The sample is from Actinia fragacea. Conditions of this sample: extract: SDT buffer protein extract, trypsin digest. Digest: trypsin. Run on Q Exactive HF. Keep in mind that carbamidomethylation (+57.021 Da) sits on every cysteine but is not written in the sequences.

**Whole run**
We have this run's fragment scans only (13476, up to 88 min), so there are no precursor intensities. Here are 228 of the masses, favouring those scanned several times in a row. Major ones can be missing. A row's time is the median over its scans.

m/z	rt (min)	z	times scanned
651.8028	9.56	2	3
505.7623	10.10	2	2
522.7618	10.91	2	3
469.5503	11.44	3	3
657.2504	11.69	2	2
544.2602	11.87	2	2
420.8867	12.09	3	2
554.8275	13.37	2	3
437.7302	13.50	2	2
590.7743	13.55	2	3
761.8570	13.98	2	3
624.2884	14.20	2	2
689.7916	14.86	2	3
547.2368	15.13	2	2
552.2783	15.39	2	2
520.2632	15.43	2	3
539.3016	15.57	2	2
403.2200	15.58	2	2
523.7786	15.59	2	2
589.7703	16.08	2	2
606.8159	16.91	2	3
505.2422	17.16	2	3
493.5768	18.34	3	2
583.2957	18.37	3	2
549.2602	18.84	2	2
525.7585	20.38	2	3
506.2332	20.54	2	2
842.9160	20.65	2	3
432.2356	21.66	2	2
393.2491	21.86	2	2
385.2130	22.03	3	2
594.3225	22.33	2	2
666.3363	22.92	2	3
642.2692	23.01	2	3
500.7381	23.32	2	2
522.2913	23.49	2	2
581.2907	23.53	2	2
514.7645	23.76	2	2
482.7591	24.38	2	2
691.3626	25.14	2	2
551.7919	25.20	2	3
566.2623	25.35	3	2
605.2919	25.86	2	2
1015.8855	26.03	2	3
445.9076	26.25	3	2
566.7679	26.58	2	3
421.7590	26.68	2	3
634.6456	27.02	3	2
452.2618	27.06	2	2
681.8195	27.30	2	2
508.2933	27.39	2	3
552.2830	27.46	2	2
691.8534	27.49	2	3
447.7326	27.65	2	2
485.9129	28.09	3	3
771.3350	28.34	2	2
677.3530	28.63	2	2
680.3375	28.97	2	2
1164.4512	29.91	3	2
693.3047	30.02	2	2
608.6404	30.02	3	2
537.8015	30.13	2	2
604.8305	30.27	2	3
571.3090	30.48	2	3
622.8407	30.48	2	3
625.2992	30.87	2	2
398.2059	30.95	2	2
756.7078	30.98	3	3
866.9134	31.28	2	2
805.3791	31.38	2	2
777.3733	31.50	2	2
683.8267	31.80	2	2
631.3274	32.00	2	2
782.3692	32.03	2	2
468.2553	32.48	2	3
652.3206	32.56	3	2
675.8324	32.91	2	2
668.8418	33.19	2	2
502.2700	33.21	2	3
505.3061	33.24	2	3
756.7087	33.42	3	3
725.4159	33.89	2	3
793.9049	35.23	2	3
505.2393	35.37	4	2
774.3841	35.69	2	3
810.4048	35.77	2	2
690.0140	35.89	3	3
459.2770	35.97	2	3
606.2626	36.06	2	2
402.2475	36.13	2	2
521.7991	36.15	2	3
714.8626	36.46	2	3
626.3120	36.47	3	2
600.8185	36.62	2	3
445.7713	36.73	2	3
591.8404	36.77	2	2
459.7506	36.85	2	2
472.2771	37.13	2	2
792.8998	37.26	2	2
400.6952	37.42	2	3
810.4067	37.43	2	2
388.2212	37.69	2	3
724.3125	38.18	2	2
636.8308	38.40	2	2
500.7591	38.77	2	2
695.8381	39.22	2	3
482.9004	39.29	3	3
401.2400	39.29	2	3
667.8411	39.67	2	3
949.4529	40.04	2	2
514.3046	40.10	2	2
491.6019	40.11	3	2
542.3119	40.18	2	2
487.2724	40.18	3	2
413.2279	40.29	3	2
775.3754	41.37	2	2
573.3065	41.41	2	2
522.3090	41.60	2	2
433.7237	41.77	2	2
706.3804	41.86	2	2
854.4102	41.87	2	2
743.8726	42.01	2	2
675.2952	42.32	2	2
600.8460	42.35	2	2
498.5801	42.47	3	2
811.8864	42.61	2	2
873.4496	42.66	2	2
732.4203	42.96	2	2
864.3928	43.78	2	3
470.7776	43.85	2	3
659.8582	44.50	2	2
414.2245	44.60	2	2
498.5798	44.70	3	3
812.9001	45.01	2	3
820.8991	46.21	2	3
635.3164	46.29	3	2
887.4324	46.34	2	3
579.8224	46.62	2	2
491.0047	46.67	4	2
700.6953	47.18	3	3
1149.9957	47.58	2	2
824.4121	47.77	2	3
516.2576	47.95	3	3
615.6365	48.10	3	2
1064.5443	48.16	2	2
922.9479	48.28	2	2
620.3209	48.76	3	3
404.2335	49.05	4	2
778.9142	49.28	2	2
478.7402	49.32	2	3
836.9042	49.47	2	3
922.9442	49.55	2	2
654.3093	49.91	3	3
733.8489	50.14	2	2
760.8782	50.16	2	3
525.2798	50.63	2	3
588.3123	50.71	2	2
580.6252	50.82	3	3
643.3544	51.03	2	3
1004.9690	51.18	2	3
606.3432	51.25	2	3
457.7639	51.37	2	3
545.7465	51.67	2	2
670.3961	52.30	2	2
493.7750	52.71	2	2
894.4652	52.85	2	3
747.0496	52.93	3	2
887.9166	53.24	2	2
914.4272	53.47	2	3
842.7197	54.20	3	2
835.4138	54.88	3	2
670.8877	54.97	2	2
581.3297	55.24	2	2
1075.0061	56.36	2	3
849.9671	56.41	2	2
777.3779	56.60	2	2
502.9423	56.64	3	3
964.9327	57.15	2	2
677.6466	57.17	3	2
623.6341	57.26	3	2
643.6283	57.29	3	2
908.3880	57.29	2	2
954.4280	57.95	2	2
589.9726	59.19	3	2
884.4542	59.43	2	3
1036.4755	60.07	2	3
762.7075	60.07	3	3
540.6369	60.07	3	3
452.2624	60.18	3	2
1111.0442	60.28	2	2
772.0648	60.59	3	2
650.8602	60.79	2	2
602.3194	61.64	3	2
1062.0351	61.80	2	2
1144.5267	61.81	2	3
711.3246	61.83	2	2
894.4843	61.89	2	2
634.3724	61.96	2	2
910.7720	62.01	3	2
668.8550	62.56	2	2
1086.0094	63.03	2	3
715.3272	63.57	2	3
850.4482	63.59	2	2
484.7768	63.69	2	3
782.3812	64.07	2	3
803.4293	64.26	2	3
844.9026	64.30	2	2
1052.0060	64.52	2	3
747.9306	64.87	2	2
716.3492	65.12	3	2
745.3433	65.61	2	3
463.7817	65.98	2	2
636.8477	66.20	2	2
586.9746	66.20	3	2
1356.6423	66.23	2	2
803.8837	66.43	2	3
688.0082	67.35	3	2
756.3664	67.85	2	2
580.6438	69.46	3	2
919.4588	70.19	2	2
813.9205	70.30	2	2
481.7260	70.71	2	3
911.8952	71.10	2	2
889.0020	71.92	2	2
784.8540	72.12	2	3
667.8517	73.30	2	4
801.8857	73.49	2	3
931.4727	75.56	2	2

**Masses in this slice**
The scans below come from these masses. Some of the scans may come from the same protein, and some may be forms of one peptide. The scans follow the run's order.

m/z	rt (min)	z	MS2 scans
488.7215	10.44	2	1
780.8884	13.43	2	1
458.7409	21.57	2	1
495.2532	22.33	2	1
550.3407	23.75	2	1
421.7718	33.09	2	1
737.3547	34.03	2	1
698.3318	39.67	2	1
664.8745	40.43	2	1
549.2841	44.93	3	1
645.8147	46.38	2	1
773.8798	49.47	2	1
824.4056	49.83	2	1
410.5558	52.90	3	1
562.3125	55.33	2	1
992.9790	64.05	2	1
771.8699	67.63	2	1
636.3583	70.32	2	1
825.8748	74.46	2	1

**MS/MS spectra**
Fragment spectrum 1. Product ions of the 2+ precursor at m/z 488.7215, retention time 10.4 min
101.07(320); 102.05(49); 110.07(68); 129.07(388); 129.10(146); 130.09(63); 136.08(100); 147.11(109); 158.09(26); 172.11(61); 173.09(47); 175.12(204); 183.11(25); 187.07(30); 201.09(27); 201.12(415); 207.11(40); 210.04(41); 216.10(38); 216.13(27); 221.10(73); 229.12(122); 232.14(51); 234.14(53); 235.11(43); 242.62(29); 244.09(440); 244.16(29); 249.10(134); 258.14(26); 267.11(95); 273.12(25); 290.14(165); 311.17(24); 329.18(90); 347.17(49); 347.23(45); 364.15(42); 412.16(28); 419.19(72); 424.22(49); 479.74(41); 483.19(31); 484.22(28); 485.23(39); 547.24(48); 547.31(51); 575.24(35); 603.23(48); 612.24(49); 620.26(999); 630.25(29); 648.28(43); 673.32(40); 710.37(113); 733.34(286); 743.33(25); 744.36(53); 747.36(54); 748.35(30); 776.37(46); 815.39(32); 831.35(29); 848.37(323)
Fragment ions: -
Top hit: none found

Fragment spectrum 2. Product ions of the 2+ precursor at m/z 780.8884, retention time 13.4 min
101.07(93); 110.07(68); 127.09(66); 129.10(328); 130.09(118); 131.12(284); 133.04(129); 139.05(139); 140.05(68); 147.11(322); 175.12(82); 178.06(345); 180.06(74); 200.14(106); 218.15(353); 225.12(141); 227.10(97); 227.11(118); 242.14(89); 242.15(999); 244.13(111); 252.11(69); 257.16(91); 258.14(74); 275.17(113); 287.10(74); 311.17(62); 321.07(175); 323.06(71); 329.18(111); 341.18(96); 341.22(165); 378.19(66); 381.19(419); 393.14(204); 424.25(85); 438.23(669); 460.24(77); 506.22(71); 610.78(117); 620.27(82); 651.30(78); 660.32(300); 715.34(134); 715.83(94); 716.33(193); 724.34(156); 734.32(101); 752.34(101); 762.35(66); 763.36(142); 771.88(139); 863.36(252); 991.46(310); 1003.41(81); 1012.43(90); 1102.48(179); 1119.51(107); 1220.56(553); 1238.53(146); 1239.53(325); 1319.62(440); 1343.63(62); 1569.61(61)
Fragment ions:
- y(1) +K, 147.11
- y(2) +A, 218.15
- y(6), 734.32
- y(7) +E, 863.36
- y(8) +K, 991.46
- y(9) +Q, 1119.51
- y(10) +T, 1220.56
- y(10)^2, 610.78
- y(11) +V, 1319.62
- y(11)^2, 660.32
- y(12)^2 +Q, 724.34
- b(2) +LQ, 242.15
- b(3) +V, 341.22
- b(11), 1343.63
- y(1)-18, 129.10
- y(1)-17, 130.09
- y(2)-18, 200.14
- y(3)-18, 329.18
- y(9)-17, 1102.48
- y(12)-18^2, 715.34
- y(12)-17^2, 715.83
- b(2)-17, 225.12
- b(4)-18, 424.25
- p-18^2, 771.88
- QK internal, 257.16
- KE internal, 258.14
- Q immonium, 101.07
Top hit: LQVTQKEEEEEAK - 99%

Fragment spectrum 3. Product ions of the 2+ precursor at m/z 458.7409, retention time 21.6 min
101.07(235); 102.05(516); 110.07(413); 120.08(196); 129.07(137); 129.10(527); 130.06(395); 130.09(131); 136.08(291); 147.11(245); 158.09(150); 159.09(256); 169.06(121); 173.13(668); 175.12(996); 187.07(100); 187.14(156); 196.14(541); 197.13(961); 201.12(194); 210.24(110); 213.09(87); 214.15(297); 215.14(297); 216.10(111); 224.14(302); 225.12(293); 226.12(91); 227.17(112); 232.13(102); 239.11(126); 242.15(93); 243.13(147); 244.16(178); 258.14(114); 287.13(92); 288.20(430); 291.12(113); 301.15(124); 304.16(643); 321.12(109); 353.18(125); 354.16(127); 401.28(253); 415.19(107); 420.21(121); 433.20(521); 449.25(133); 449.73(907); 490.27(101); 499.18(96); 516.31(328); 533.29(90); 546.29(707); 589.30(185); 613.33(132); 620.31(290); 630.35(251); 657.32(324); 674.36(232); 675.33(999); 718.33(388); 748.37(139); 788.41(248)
Fragment ions:
- y(1) +R, 175.12
- y(2) +E, 304.16
- y(3) +E, 433.20
- y(4) +L, 546.29
- y(5) +E, 675.33
- y(6) +L, 788.41
- b(2) +QL, 242.15
- y(1)-17, 158.09
- y(2)-17, 287.13
- y(3)-18, 415.19
- y(5)-18, 657.32
- b(2)-18, 224.14
- b(2)-17, 225.12
- b(3)-18, 353.18
- b(3)-17, 354.16
- a(1), 101.07
- a(2), 214.15
- p-18^2, 449.73
- LE-28 internal, 215.14
- LE internal, 243.13
- E immonium, 102.05
Top hit: QLELEER - 99%

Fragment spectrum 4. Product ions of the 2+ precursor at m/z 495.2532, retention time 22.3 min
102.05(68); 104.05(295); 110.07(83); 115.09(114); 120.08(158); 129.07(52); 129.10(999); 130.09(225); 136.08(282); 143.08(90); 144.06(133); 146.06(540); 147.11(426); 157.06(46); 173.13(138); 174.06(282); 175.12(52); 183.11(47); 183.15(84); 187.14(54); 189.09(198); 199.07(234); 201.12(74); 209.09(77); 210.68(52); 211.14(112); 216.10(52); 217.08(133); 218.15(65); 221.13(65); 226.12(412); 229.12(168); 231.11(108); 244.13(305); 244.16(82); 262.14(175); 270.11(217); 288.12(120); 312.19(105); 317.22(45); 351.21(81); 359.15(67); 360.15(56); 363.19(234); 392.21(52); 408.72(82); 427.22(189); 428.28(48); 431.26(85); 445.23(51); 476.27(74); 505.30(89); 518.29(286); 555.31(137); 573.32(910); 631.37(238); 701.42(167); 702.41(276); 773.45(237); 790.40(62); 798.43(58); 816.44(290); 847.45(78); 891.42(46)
Fragment ions:
- y(1) +K, 147.11
- y(2) +D, 262.14
- y(3) +T, 363.19
- y(4) +L, 476.27
- y(5) +P, 573.32
- y(6) +K, 701.42
- y(6)^2, 351.21
- y(7) +D, 816.44
- y(7)^2, 408.72
- b(1) +(+42.01)-M, 174.06
- y(1)-18, 129.10
- y(1)-17, 130.09
- y(2)-18, 244.13
- y(5)-18, 555.31
- y(7)-18, 798.43
- a(1), 146.06
- PLT internal, 312.19
- PLTD internal, 427.22
- M immonium, 104.05
Top hit: (+42.01)-MDKPLTDK - 99%
Probably co-isolated: DTAALSGGGIK, charge 2, m/z 495.27; its peaks: b(2) 217.08, b(3) 288.12, y(3) 317.22, b(4) 359.15, y(5) 431.26, y(6) 518.29, y(7) 631.37, y(8) 702.41, y(9) 773.45

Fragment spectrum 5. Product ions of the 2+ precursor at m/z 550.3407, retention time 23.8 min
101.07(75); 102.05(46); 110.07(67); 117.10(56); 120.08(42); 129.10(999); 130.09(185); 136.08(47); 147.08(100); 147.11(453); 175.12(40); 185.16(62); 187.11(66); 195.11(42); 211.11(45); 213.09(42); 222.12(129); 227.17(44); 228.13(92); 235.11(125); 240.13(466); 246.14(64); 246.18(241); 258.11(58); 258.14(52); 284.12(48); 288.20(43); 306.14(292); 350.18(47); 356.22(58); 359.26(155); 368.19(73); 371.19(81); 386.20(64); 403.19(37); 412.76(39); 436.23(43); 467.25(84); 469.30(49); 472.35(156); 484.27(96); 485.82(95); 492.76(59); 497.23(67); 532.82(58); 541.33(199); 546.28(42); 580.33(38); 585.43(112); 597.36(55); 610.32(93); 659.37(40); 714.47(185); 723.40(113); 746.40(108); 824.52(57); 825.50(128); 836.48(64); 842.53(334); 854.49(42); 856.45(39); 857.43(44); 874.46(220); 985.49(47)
Fragment ions:
- y(1) +K, 147.11
- y(2) +V, 246.18
- y(3) +L, 359.26
- y(4) +L, 472.35
- y(5) +I, 585.43
- y(6) +E, 714.47
- y(7) +Q, 842.53
- y(8)^2 +K, 485.82
- b(2) +EK, 258.14
- b(3) +Q, 386.20
- b(7), 854.49
- y(1)-18, 129.10
- y(1)-17, 130.09
- y(7)-18, 824.52
- y(7)-17, 825.50
- y(7)-18^2, 412.76
- b(2)-18, 240.13
- b(3)-18, 368.19
- b(4)-18, 497.23
- b(5)-18, 610.32
- b(6)-18, 723.40
- b(7)-18, 836.48
- a(1), 102.05
- p-18^2, 541.33
- IL internal, 227.17
- QE internal, 258.11
- EIL internal, 356.22
- QEI internal, 371.19
- EILL internal, 469.30
- QEIL internal, 484.27
- Q immonium, 101.07
Top hit: EKQEILLVK - 99%

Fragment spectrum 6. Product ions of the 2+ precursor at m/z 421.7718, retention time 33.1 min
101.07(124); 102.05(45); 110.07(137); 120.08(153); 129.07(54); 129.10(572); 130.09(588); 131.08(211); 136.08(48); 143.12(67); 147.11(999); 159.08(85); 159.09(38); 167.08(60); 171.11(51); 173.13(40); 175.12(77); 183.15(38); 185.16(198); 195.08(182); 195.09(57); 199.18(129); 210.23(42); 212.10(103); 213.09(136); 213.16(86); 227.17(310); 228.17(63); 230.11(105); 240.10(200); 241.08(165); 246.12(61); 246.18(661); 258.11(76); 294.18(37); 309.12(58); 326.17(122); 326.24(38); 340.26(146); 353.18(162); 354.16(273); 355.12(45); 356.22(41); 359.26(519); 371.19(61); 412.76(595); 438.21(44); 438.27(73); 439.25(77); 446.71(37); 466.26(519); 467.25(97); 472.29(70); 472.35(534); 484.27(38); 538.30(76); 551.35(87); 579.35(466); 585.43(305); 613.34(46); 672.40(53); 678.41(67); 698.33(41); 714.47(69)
Against scan 5, this peptide measures about 257.14 Da lighter. Recurring here: that scan's y(1), y(2), y(3), y(4), y(5) and y(6).
Fragment ions:
- y(1) +K, 147.11
- y(2) +V, 246.18
- y(3) +L, 359.26
- y(4) +L, 472.35
- y(5) +I, 585.43
- y(6) +E, 714.47
- b(2) +QE, 258.11
- b(3) +I, 371.19
- b(4) +L, 484.27
- y(1)-18, 129.10
- y(1)-17, 130.09
- y(2)-18, 228.17
- b(2)-18, 240.10
- b(2)-17, 241.08
- b(3)-18, 353.18
- b(3)-17, 354.16
- b(4)-18, 466.26
- b(4)-17, 467.25
- b(5)-18, 579.35
- b(6)-18, 678.41
- a(1), 101.07
- a(2), 230.11
- p-18^2, 412.76
- LV-28 internal, 185.16
- IL-28 internal, 199.18
- LV internal, 213.16
- IL internal, 227.17
- LLV internal, 326.24
- ILL internal, 340.26
- EIL internal, 356.22
- E immonium, 102.05
Top hit: QEILLVK - 99%

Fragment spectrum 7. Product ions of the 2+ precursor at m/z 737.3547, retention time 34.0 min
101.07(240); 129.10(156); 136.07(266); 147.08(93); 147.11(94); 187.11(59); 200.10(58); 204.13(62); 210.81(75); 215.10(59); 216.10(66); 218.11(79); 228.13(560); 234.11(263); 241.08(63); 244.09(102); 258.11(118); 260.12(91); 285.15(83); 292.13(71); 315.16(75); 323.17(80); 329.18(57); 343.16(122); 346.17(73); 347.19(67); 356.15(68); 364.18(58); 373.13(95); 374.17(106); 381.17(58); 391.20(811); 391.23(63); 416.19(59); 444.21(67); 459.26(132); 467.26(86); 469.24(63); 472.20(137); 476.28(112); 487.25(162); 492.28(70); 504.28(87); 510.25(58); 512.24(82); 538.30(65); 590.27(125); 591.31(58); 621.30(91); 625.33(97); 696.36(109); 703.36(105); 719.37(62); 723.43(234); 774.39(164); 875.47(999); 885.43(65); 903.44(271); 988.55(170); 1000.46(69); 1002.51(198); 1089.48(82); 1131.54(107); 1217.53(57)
Fragment ions:
- y(1) +K, 147.11
- y(2) +G, 204.13
- y(5) +EQE, 590.27
- y(6) +L, 703.36
- y(7) +A, 774.39
- y(8) +E, 903.44
- y(9) +V, 1002.51
- y(10) +E, 1131.54
- b(2) +VD, 215.10
- b(3) +Q, 343.16
- b(4) +E, 472.20
- y(1)-18, 129.10
- y(4)-17, 444.21
- y(8)-18, 885.43
- y(11)-18^2, 621.30
- a(2), 187.11
- a(3), 315.16
- DQE internal, 373.13
- Q immonium, 101.07
Top hit: VDQEVEALEQEGK - 99%

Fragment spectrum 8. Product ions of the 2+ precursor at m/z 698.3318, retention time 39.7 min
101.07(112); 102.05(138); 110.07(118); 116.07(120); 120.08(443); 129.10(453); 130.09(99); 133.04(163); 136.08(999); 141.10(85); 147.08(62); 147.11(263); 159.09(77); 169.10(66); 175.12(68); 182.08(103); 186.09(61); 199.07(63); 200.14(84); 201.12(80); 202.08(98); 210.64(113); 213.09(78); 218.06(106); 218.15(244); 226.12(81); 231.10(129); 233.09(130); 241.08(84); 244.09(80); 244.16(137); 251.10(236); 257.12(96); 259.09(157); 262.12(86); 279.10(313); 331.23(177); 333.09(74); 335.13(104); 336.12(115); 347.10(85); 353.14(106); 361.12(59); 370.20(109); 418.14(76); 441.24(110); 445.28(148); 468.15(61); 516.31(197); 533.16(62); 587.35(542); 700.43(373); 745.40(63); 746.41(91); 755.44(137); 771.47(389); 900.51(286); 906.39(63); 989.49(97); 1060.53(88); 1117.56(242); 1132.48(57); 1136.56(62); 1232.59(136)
Fragment ions:
- y(1) +K, 147.11
- y(2) +A, 218.15
- y(3) +L, 331.23
- y(4) +N, 445.28
- y(5) +A, 516.31
- y(6) +A, 587.35
- y(7) +I, 700.43
- y(8) +A, 771.47
- y(9) +E, 900.51
- y(10) +C, 1060.53
- y(11) +G, 1117.56
- y(12) +D, 1232.59
- b(2) +YD, 279.10
- b(3) +G, 336.12
- y(1)-18, 129.10
- y(1)-17, 130.09
- y(2)-18, 200.14
- y(2)-17, 201.12
- a(2), 251.10
- AN internal, 186.09
- GC internal, 218.06
- AAN internal, 257.12
- DGC internal, 333.09
- GCE internal, 347.10
- CEA internal, 361.12
- IAAN internal, 370.20
- GCEA internal, 418.14
- E immonium, 102.05
- C(cam) immonium, 133.04
- Y immonium, 136.08
Top hit: YDGCEAIAANLAK - 99%

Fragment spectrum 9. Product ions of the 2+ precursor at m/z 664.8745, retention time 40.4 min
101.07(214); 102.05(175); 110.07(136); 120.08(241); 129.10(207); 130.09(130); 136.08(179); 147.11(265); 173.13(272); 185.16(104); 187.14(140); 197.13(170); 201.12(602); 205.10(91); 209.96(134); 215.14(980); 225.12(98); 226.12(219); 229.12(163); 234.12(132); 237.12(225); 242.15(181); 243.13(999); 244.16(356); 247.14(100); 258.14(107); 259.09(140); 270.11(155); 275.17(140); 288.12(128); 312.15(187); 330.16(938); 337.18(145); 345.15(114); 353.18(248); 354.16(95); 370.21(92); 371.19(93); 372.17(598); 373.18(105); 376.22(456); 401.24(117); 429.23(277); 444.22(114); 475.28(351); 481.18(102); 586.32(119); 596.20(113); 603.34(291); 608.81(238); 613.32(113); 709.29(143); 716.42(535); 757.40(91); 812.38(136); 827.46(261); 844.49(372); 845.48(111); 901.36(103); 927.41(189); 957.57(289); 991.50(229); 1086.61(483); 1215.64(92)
Fragment ions:
- y(1) +K, 147.11
- y(2) +Q, 275.17
- y(3) +T, 376.22
- y(4) +V, 475.28
- y(5) +Q, 603.34
- y(6) +L, 716.42
- y(7) +Q, 844.49
- y(8) +L, 957.57
- y(9) +E, 1086.61
- y(10) +E, 1215.64
- b(2) +LE, 243.13
- b(3) +E, 372.17
- b(5) +LQ, 613.32
- y(1)-18, 129.10
- y(1)-17, 130.09
- y(2)-17, 258.14
- y(5)-17, 586.32
- y(7)-17, 827.46
- b(2)-18, 225.12
- b(3)-18, 354.16
- a(2), 215.14
- VT-28 internal, 173.13
- VT internal, 201.12
- LQ internal, 242.15
- EE internal, 259.09
- ELQ-18 internal, 353.18
- QLQ internal, 370.21
- ELQ internal, 371.19
- Q immonium, 101.07
- E immonium, 102.05
Top hit: LEELQLQVTQK - 99%

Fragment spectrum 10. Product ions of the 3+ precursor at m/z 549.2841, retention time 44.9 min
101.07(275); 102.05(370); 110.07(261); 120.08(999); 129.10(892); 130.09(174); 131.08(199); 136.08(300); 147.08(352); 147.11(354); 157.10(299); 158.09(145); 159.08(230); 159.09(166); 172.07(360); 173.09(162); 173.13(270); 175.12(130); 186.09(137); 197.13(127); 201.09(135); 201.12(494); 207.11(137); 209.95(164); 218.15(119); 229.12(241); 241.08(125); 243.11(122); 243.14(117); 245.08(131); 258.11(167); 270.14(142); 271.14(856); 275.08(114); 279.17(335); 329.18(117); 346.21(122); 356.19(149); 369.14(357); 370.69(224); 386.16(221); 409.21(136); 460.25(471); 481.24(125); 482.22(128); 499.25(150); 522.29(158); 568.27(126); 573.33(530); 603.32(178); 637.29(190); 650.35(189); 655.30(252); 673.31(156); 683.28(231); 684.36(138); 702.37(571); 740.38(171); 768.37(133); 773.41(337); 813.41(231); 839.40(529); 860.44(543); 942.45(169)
Fragment ions:
- y(1) +K, 147.11
- y(2) +A, 218.15
- y(3) +Q, 346.21
- y(4) +N, 460.25
- y(5) +L, 573.33
- y(6) +E, 702.37
- y(7) +A, 773.41
- y(8) +S, 860.44
- b(2) +QE, 258.11
- b(3) +Q, 386.16
- b(4) +L, 499.25
- b(6) +SS, 673.31
- y(1)-18, 129.10
- y(1)-17, 130.09
- y(2)-17, 201.12
- y(3)-17, 329.18
- y(6)-18, 684.36
- b(2)-17, 241.08
- b(3)-17, 369.14
- b(4)-18, 481.24
- b(4)-17, 482.22
- b(5)-18, 568.27
- b(6)-18, 655.30
- a(1), 101.07
- LNQ internal, 356.19
- E immonium, 102.05
Top hit: QEQLSSLSAELNQAK - 99%

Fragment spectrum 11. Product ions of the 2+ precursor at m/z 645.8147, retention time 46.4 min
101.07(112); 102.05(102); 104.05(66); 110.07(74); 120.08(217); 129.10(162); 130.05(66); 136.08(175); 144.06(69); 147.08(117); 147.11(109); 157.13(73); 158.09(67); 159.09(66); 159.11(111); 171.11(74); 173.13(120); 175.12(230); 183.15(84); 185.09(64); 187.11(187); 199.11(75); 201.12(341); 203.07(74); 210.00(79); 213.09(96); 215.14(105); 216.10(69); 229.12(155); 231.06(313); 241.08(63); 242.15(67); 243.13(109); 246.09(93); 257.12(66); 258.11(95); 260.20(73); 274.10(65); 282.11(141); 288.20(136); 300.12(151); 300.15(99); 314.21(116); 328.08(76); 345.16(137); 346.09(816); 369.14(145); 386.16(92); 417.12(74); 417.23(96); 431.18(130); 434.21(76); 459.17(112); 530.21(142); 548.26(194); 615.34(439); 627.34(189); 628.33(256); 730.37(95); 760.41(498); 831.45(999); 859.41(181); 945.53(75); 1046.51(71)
Fragment ions:
- y(1) +R, 175.12
- y(4) +AGM, 434.21
- y(5) +N, 548.26
- y(7) +IV, 760.41
- y(8) +A, 831.45
- b(2) +DD, 231.06
- b(3) +D, 346.09
- b(4) +I, 459.17
- b(5) +A, 530.21
- y(1)-17, 158.09
- b(3)-18, 328.08
- a(2), 203.07
- a(4), 431.18
- DIA internal, 300.15
- M immonium, 104.05
Top hit: DDDIAIVNAGMR via the M+1 peak - 99%

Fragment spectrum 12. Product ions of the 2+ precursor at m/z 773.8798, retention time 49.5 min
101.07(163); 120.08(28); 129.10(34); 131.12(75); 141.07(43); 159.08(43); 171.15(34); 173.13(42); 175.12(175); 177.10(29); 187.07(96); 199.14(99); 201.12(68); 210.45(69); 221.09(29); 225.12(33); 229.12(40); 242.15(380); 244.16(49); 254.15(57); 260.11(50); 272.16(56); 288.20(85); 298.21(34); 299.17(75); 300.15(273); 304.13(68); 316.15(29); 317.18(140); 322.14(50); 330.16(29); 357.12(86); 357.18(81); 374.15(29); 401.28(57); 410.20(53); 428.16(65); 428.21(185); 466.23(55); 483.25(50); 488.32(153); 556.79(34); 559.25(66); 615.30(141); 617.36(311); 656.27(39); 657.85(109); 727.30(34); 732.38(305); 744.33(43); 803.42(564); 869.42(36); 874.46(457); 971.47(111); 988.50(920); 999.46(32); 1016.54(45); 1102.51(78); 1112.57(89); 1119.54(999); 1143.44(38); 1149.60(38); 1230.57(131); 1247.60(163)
Fragment ions:
- y(1) +R, 175.12
- y(2) +L, 288.20
- y(3) +L, 401.28
- y(4) +S, 488.32
- y(5) +E, 617.36
- y(6) +D, 732.38
- y(7) +A, 803.42
- y(8) +A, 874.46
- y(9) +N, 988.50
- y(10) +M, 1119.54
- y(11) +Q, 1247.60
- b(2) +AD, 187.07
- b(3) +L, 300.15
- b(4) +Q, 428.21
- b(5) +M, 559.25
- b(7) +NA, 744.33
- y(9)-17, 971.47
- y(10)-17, 1102.51
- y(11)-17, 1230.57
- y(11)-18^2, 615.30
- b(4)-18, 410.20
- b(6)-17, 656.27
- b(7)-17, 727.30
- a(2), 159.08
- a(3), 272.16
- SL-28 internal, 173.13
- SL internal, 201.12
- DL internal, 229.12
- LQ internal, 242.15
- QM internal, 260.11
- ESL internal, 330.16
- DLQ internal, 357.18
- QMN internal, 374.15
- Q immonium, 101.07
Top hit: ADLQMNAADESLLR - 99%

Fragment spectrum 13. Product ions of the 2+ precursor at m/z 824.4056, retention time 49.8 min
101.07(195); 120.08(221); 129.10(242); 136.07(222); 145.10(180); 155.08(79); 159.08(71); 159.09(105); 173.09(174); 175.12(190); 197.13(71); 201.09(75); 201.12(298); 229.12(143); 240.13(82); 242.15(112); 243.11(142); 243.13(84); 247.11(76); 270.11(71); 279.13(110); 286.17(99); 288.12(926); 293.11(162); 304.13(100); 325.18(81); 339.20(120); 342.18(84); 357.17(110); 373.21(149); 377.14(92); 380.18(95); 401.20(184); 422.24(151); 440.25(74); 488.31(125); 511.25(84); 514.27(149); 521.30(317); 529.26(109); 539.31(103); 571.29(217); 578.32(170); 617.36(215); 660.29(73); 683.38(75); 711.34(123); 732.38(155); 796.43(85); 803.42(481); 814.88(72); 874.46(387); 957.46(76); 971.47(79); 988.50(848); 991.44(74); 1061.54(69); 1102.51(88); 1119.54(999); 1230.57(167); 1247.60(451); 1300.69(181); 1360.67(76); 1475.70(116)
Relative to scan 12, this peptide measures about 101.05 Da heavier. Recurring here: scan 12's y(4), y(5), y(6), y(7), y(8), y(9), y(10) and y(11). Shifted by that mass: scan 12's b(2) to 288.12 (b(3) here), b(3) to 401.20 (b(4) here), b(4) to 529.26 (b(5) here), b(5) to 660.29 (b(6) here).
Fragment ions:
- y(1) +R, 175.12
- y(4) +SLL, 488.31
- y(5) +E, 617.36
- y(6) +D, 732.38
- y(7) +A, 803.42
- y(8) +A, 874.46
- y(9) +N, 988.50
- y(10) +M, 1119.54
- y(11) +Q, 1247.60
- y(12) +L, 1360.67
- y(13) +D, 1475.70
- b(2) +TA, 173.09
- b(3) +D, 288.12
- b(4) +L, 401.20
- b(5) +Q, 529.26
- b(6) +M, 660.29
- y(9)-17, 971.47
- y(10)-17, 1102.51
- y(11)-17, 1230.57
- b(2)-18, 155.08
- b(3)-18, 270.11
- b(5)-18, 511.25
- a(2), 145.10
- a(4), 373.21
- SL internal, 201.12
- DL internal, 229.12
- LQ internal, 242.15
- DLQ internal, 357.17
- Q immonium, 101.07
Top hit: TADLQMNAADESLLR - 99%

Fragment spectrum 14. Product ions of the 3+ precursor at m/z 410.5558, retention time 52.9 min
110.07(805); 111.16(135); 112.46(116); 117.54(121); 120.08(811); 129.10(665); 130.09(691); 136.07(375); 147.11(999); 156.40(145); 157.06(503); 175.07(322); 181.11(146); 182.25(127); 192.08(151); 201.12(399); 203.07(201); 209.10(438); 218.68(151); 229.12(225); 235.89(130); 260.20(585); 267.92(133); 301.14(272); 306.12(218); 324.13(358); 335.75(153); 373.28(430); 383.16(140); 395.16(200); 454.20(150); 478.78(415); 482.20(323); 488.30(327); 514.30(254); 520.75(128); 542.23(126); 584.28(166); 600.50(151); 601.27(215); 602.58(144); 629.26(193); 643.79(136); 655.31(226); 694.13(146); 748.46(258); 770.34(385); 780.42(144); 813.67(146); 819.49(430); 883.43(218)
Fragment ions:
- y(1) +K, 147.11
- y(2) +L, 260.20
- y(3) +I, 373.28
- y(4) +D, 488.30
- y(6) +FL, 748.46
- y(7) +A, 819.49
- y(8)^2 +H, 478.78
- y(9)^2 +A, 514.30
- b(2) +SD, 203.07
- b(5) +AHA, 482.20
- b(6) +F, 629.26
- y(1)-18, 129.10
- y(1)-17, 130.09
- a(2), 175.07
- a(5), 454.20
- a(6), 601.27
- AH-28 internal, 181.11
- LD-28 internal, 201.12
- AH internal, 209.10
- LD internal, 229.12
- DAH internal, 324.13
- DAHA internal, 395.16
- H immonium, 110.07
- F immonium, 120.08
Top hit: SDAHAFLDILK - 99%

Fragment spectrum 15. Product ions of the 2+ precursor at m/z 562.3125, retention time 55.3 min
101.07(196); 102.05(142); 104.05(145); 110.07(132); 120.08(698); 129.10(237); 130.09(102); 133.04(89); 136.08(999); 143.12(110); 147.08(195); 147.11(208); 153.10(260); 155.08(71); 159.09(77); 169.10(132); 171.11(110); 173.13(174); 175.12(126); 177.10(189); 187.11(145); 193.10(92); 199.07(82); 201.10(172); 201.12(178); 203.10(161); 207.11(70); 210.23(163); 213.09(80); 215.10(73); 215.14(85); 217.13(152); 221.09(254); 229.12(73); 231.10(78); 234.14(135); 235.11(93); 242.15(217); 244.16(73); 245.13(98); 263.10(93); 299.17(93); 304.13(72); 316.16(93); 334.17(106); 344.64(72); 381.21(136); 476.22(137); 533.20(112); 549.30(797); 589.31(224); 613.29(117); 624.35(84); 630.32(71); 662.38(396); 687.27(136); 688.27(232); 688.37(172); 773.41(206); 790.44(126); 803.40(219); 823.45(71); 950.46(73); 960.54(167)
Fragment ions:
- y(1) +K, 147.11
- y(2) +S, 234.14
- y(3) +F, 381.21
- y(5) +PA, 549.30
- y(6) +L, 662.38
- y(7) +Q, 790.44
- y(9) +GL, 960.54
- b(2) +YG, 221.09
- b(3) +L, 334.17
- y(1)-18, 129.10
- y(1)-17, 130.09
- y(7)-17, 773.41
- b(3)-18, 316.16
- a(2), 193.10
- GL-28 internal, 143.12
- PA internal, 169.10
- GL internal, 171.11
- FS-28 internal, 207.11
- FS internal, 235.11
- LQ internal, 242.15
- GLQ internal, 299.17
- Q immonium, 101.07
- F immonium, 120.08
- Y immonium, 136.08
Top hit: YGLQLPAFSK - 99%

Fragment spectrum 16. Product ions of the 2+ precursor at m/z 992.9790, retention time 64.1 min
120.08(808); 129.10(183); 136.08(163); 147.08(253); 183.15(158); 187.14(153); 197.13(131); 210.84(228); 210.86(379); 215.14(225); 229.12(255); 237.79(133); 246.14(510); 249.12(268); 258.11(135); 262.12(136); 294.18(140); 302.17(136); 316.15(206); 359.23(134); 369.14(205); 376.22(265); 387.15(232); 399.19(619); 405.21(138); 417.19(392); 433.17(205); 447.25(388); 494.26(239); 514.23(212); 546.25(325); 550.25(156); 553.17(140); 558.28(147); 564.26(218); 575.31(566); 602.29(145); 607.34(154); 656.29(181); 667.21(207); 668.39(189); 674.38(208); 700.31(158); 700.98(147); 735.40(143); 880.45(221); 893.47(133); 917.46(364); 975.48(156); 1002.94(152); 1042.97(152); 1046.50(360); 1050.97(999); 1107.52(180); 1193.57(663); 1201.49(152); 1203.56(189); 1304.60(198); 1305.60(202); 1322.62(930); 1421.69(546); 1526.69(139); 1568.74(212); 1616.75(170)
Fragment ions:
- y(4), 376.22
- y(5) +A, 447.25
- y(6) +Q, 575.31
- y(7) +V, 674.38
- y(9) +NE, 917.46
- y(10) +E, 1046.50
- y(11) +F, 1193.57
- y(12) +E, 1322.62
- y(13) +V, 1421.69
- y(14) +F, 1568.74
- b(3) +SDI, 316.15
- b(4) +T, 417.19
- b(5) +F, 564.26
- y(1)-18, 129.10
- y(3)-17, 302.17
- y(6)-17, 558.28
- y(12)-18, 1304.60
- y(12)-17, 1305.60
- b(4)-18, 399.19
- b(5)-18, 546.25
- IT-28 internal, 187.14
- IT-18 internal, 197.13
- IT internal, 215.14
- DI internal, 229.12
- TF internal, 249.12
- F immonium, 120.08
Top hit: SDITFVEFENEVQAGTAK - 99%

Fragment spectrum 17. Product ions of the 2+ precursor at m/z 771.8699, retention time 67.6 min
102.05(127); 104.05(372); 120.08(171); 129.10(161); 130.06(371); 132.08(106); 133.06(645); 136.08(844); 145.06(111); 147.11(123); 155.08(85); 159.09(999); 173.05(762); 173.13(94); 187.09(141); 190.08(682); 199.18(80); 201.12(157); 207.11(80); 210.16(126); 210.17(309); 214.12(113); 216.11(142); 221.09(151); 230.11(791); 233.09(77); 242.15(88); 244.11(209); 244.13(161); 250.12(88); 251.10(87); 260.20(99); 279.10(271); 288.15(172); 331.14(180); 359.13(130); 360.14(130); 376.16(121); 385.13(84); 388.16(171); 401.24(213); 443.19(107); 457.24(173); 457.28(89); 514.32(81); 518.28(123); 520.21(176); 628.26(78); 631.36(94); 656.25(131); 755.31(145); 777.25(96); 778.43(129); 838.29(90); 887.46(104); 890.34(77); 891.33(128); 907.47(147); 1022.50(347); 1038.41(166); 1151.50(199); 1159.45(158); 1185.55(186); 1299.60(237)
Fragment ions:
- y(1) +K, 147.11
- y(2) +L, 260.20
- y(4) +EE, 518.28
- y(5) +L, 631.36
- y(6) +F, 778.43
- y(7) +E, 907.47
- y(8) +D, 1022.50
- y(9) +Y, 1185.55
- y(10) +N, 1299.60
- b(2) +SG, 145.06
- b(3) +V, 244.13
- y(1)-18, 129.10
- E immonium, 102.05
- F immonium, 120.08
- Y immonium, 136.08
Top hit: SGVNYDEFLEELK - 99%

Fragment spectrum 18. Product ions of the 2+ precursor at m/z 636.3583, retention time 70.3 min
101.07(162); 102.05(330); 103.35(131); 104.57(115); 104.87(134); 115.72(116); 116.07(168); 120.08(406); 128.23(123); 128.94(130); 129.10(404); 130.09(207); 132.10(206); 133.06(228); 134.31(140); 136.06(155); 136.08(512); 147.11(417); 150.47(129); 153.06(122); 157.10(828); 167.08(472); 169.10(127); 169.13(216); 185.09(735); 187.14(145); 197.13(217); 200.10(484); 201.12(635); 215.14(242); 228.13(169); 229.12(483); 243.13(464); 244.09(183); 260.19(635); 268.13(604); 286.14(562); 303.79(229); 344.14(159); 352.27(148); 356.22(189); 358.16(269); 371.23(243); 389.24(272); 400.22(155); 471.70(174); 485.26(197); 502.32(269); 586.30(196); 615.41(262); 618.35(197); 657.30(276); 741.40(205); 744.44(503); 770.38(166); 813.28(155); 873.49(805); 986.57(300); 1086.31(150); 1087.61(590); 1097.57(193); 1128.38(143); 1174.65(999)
Fragment ions:
- y(1) +K, 147.11
- y(2) +L, 260.19
- y(3) +E, 389.24
- y(4) +L, 502.32
- y(5) +L, 615.41
- y(6) +E, 744.44
- y(7) +E, 873.49
- y(8) +L, 986.57
- y(9) +T, 1087.61
- y(10) +S, 1174.65
- b(2) +PS, 185.09
- b(3) +T, 286.14
- b(6) +LEE, 657.30
- b(7) +L, 770.38
- y(1)-18, 129.10
- y(1)-17, 130.09
- y(3)-18, 371.23
- b(2)-18, 167.08
- b(3)-18, 268.13
- a(2), 157.10
- TL-28 internal, 187.14
- TL-18 internal, 197.13
- TL internal, 215.14
- LE internal, 243.13
- ELL internal, 356.22
- LEEL internal, 485.26
- E immonium, 102.05
Top hit: PSTLEELLELK - 99%

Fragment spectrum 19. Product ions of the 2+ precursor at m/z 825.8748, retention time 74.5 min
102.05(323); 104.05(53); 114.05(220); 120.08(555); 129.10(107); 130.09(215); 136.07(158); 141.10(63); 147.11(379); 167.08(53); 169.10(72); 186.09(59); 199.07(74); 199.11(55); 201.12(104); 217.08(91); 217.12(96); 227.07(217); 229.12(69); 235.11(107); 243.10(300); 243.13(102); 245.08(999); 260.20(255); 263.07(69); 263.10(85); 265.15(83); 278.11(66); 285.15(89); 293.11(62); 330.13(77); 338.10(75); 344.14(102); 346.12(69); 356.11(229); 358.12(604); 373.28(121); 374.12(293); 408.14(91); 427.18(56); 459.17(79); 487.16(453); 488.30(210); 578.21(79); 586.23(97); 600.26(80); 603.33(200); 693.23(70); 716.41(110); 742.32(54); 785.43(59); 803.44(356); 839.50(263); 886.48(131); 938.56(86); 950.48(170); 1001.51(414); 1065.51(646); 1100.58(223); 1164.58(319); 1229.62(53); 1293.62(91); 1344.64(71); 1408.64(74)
Fragment ions:
- y(1) +K, 147.11
- y(2) +I, 260.20
- y(3) +I, 373.28
- y(4) +D, 488.30
- y(5) +D, 603.33
- y(6) +L, 716.41
- y(7) +S, 803.44
- y(8) +M(+15.99), 950.48
- y(9) +D, 1065.51
- y(10) +V, 1164.58
- y(11) +E, 1293.62
- y(12) +D, 1408.64
- b(1) +(+42.01)-A, 114.05
- b(2) +E, 243.10
- b(3) +D, 358.12
- b(4) +E, 487.16
- b(5) +V, 586.23
- y(1)-18, 129.10
- y(1)-17, 130.09
- y(7)-18, 785.43
- y(8)-64, 886.48
- y(9)-64, 1001.51
- y(10)-64, 1100.58
- y(11)-64, 1229.62
- y(12)-64, 1344.64
- a(3), 330.13
- a(4), 459.17
- SL internal, 201.12
- ED-28 internal, 217.08
- ED-18 internal, 227.07
- EV internal, 229.12
- ED internal, 245.08
- DM(+15.99) internal, 263.07
- DEV internal, 344.14
- EDE-18 internal, 356.11
- EDE internal, 374.12
- E immonium, 102.05
- M immonium, 104.05
Top hit: (+42.01)-AEDEVDM(+15.99)SLDDIIK - 99%

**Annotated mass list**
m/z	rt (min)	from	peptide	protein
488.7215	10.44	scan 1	unassigned	-
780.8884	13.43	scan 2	LQVTQKEEEEEAK	Radixin-like (A0A6P8IQI0)
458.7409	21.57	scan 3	QLELEER	Radixin-like (A0A6P8IQI0)
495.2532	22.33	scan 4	(+42.01)-MDKPLTDK	Myosin-2 essential light chain-like (A0A6P8IXX1)
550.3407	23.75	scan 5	EKQEILLVK	Radixin-like (A0A6P8IQI0)
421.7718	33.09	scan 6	QEILLVK	Radixin-like (A0A6P8IQI0)
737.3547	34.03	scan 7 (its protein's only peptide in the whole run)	VDQEVEALEQEGK	Deoxyuridine 5'-triphosphate nucleotidohydrolase (A0A6P8HUM0) (rests on one peptide)
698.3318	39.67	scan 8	YDGCEAIAANLAK	Cleavage stimulation factor 50 kDa subunit (A0A6P8J4F6)
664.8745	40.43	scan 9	LEELQLQVTQK	Radixin-like (A0A6P8IQI0)
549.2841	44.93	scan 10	QEQLSSLSAELNQAK	Radixin-like (A0A6P8IQI0)
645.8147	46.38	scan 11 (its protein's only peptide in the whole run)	DDDIAIVNAGMR via the M+1 peak	xanthine dehydrogenase (A0A6P8J3E6) (rests on one peptide)
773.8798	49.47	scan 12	ADLQMNAADESLLR	Radixin-like (A0A6P8IQI0)
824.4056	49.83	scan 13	TADLQMNAADESLLR	Radixin-like (A0A6P8IQI0)
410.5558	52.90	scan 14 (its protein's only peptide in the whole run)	SDAHAFLDILK	Centromere protein F-like (A0A6P8HXC6) (rests on one peptide)
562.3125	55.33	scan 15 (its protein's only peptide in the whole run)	YGLQLPAFSK	Ras GTPase-activating-like protein IQGAP1 isoform X1 (A0A6P8IA18) (rests on one peptide)
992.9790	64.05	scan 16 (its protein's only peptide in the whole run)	SDITFVEFENEVQAGTAK	U1 small nuclear ribonucleoprotein A-like isoform X1 (A0A6P8J5F7) (rests on one peptide)
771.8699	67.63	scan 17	SGVNYDEFLEELK	Coactosin-like protein (A0A6P8HC14)
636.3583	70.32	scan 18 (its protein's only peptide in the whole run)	PSTLEELLELK	xanthine dehydrogenase (A0A6P8J3E6) (rests on one peptide)
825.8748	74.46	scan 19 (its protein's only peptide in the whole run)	(+42.01)-AEDEVDM(+15.99)SLDDIIK	THO complex subunit 4-like (A0A6P8I7P6) (rests on one peptide)

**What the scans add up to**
- Scans 2, 3, 5, 6, 9, 10, 12 and 13: 8 peptides of Radixin-like (LOC116303168, A0A6P8IQI0, Actinia tenebrosa). These scans cover residues 340-346, 367-375, 453-485 and 501-515 of its 559 residues.
- Scans 11 and 18: 2 peptides of xanthine dehydrogenase (LOC116308284, A0A6P8J3E6, Actinia tenebrosa). These scans cover residues 242-252 and 432-443 of its 1336 residues.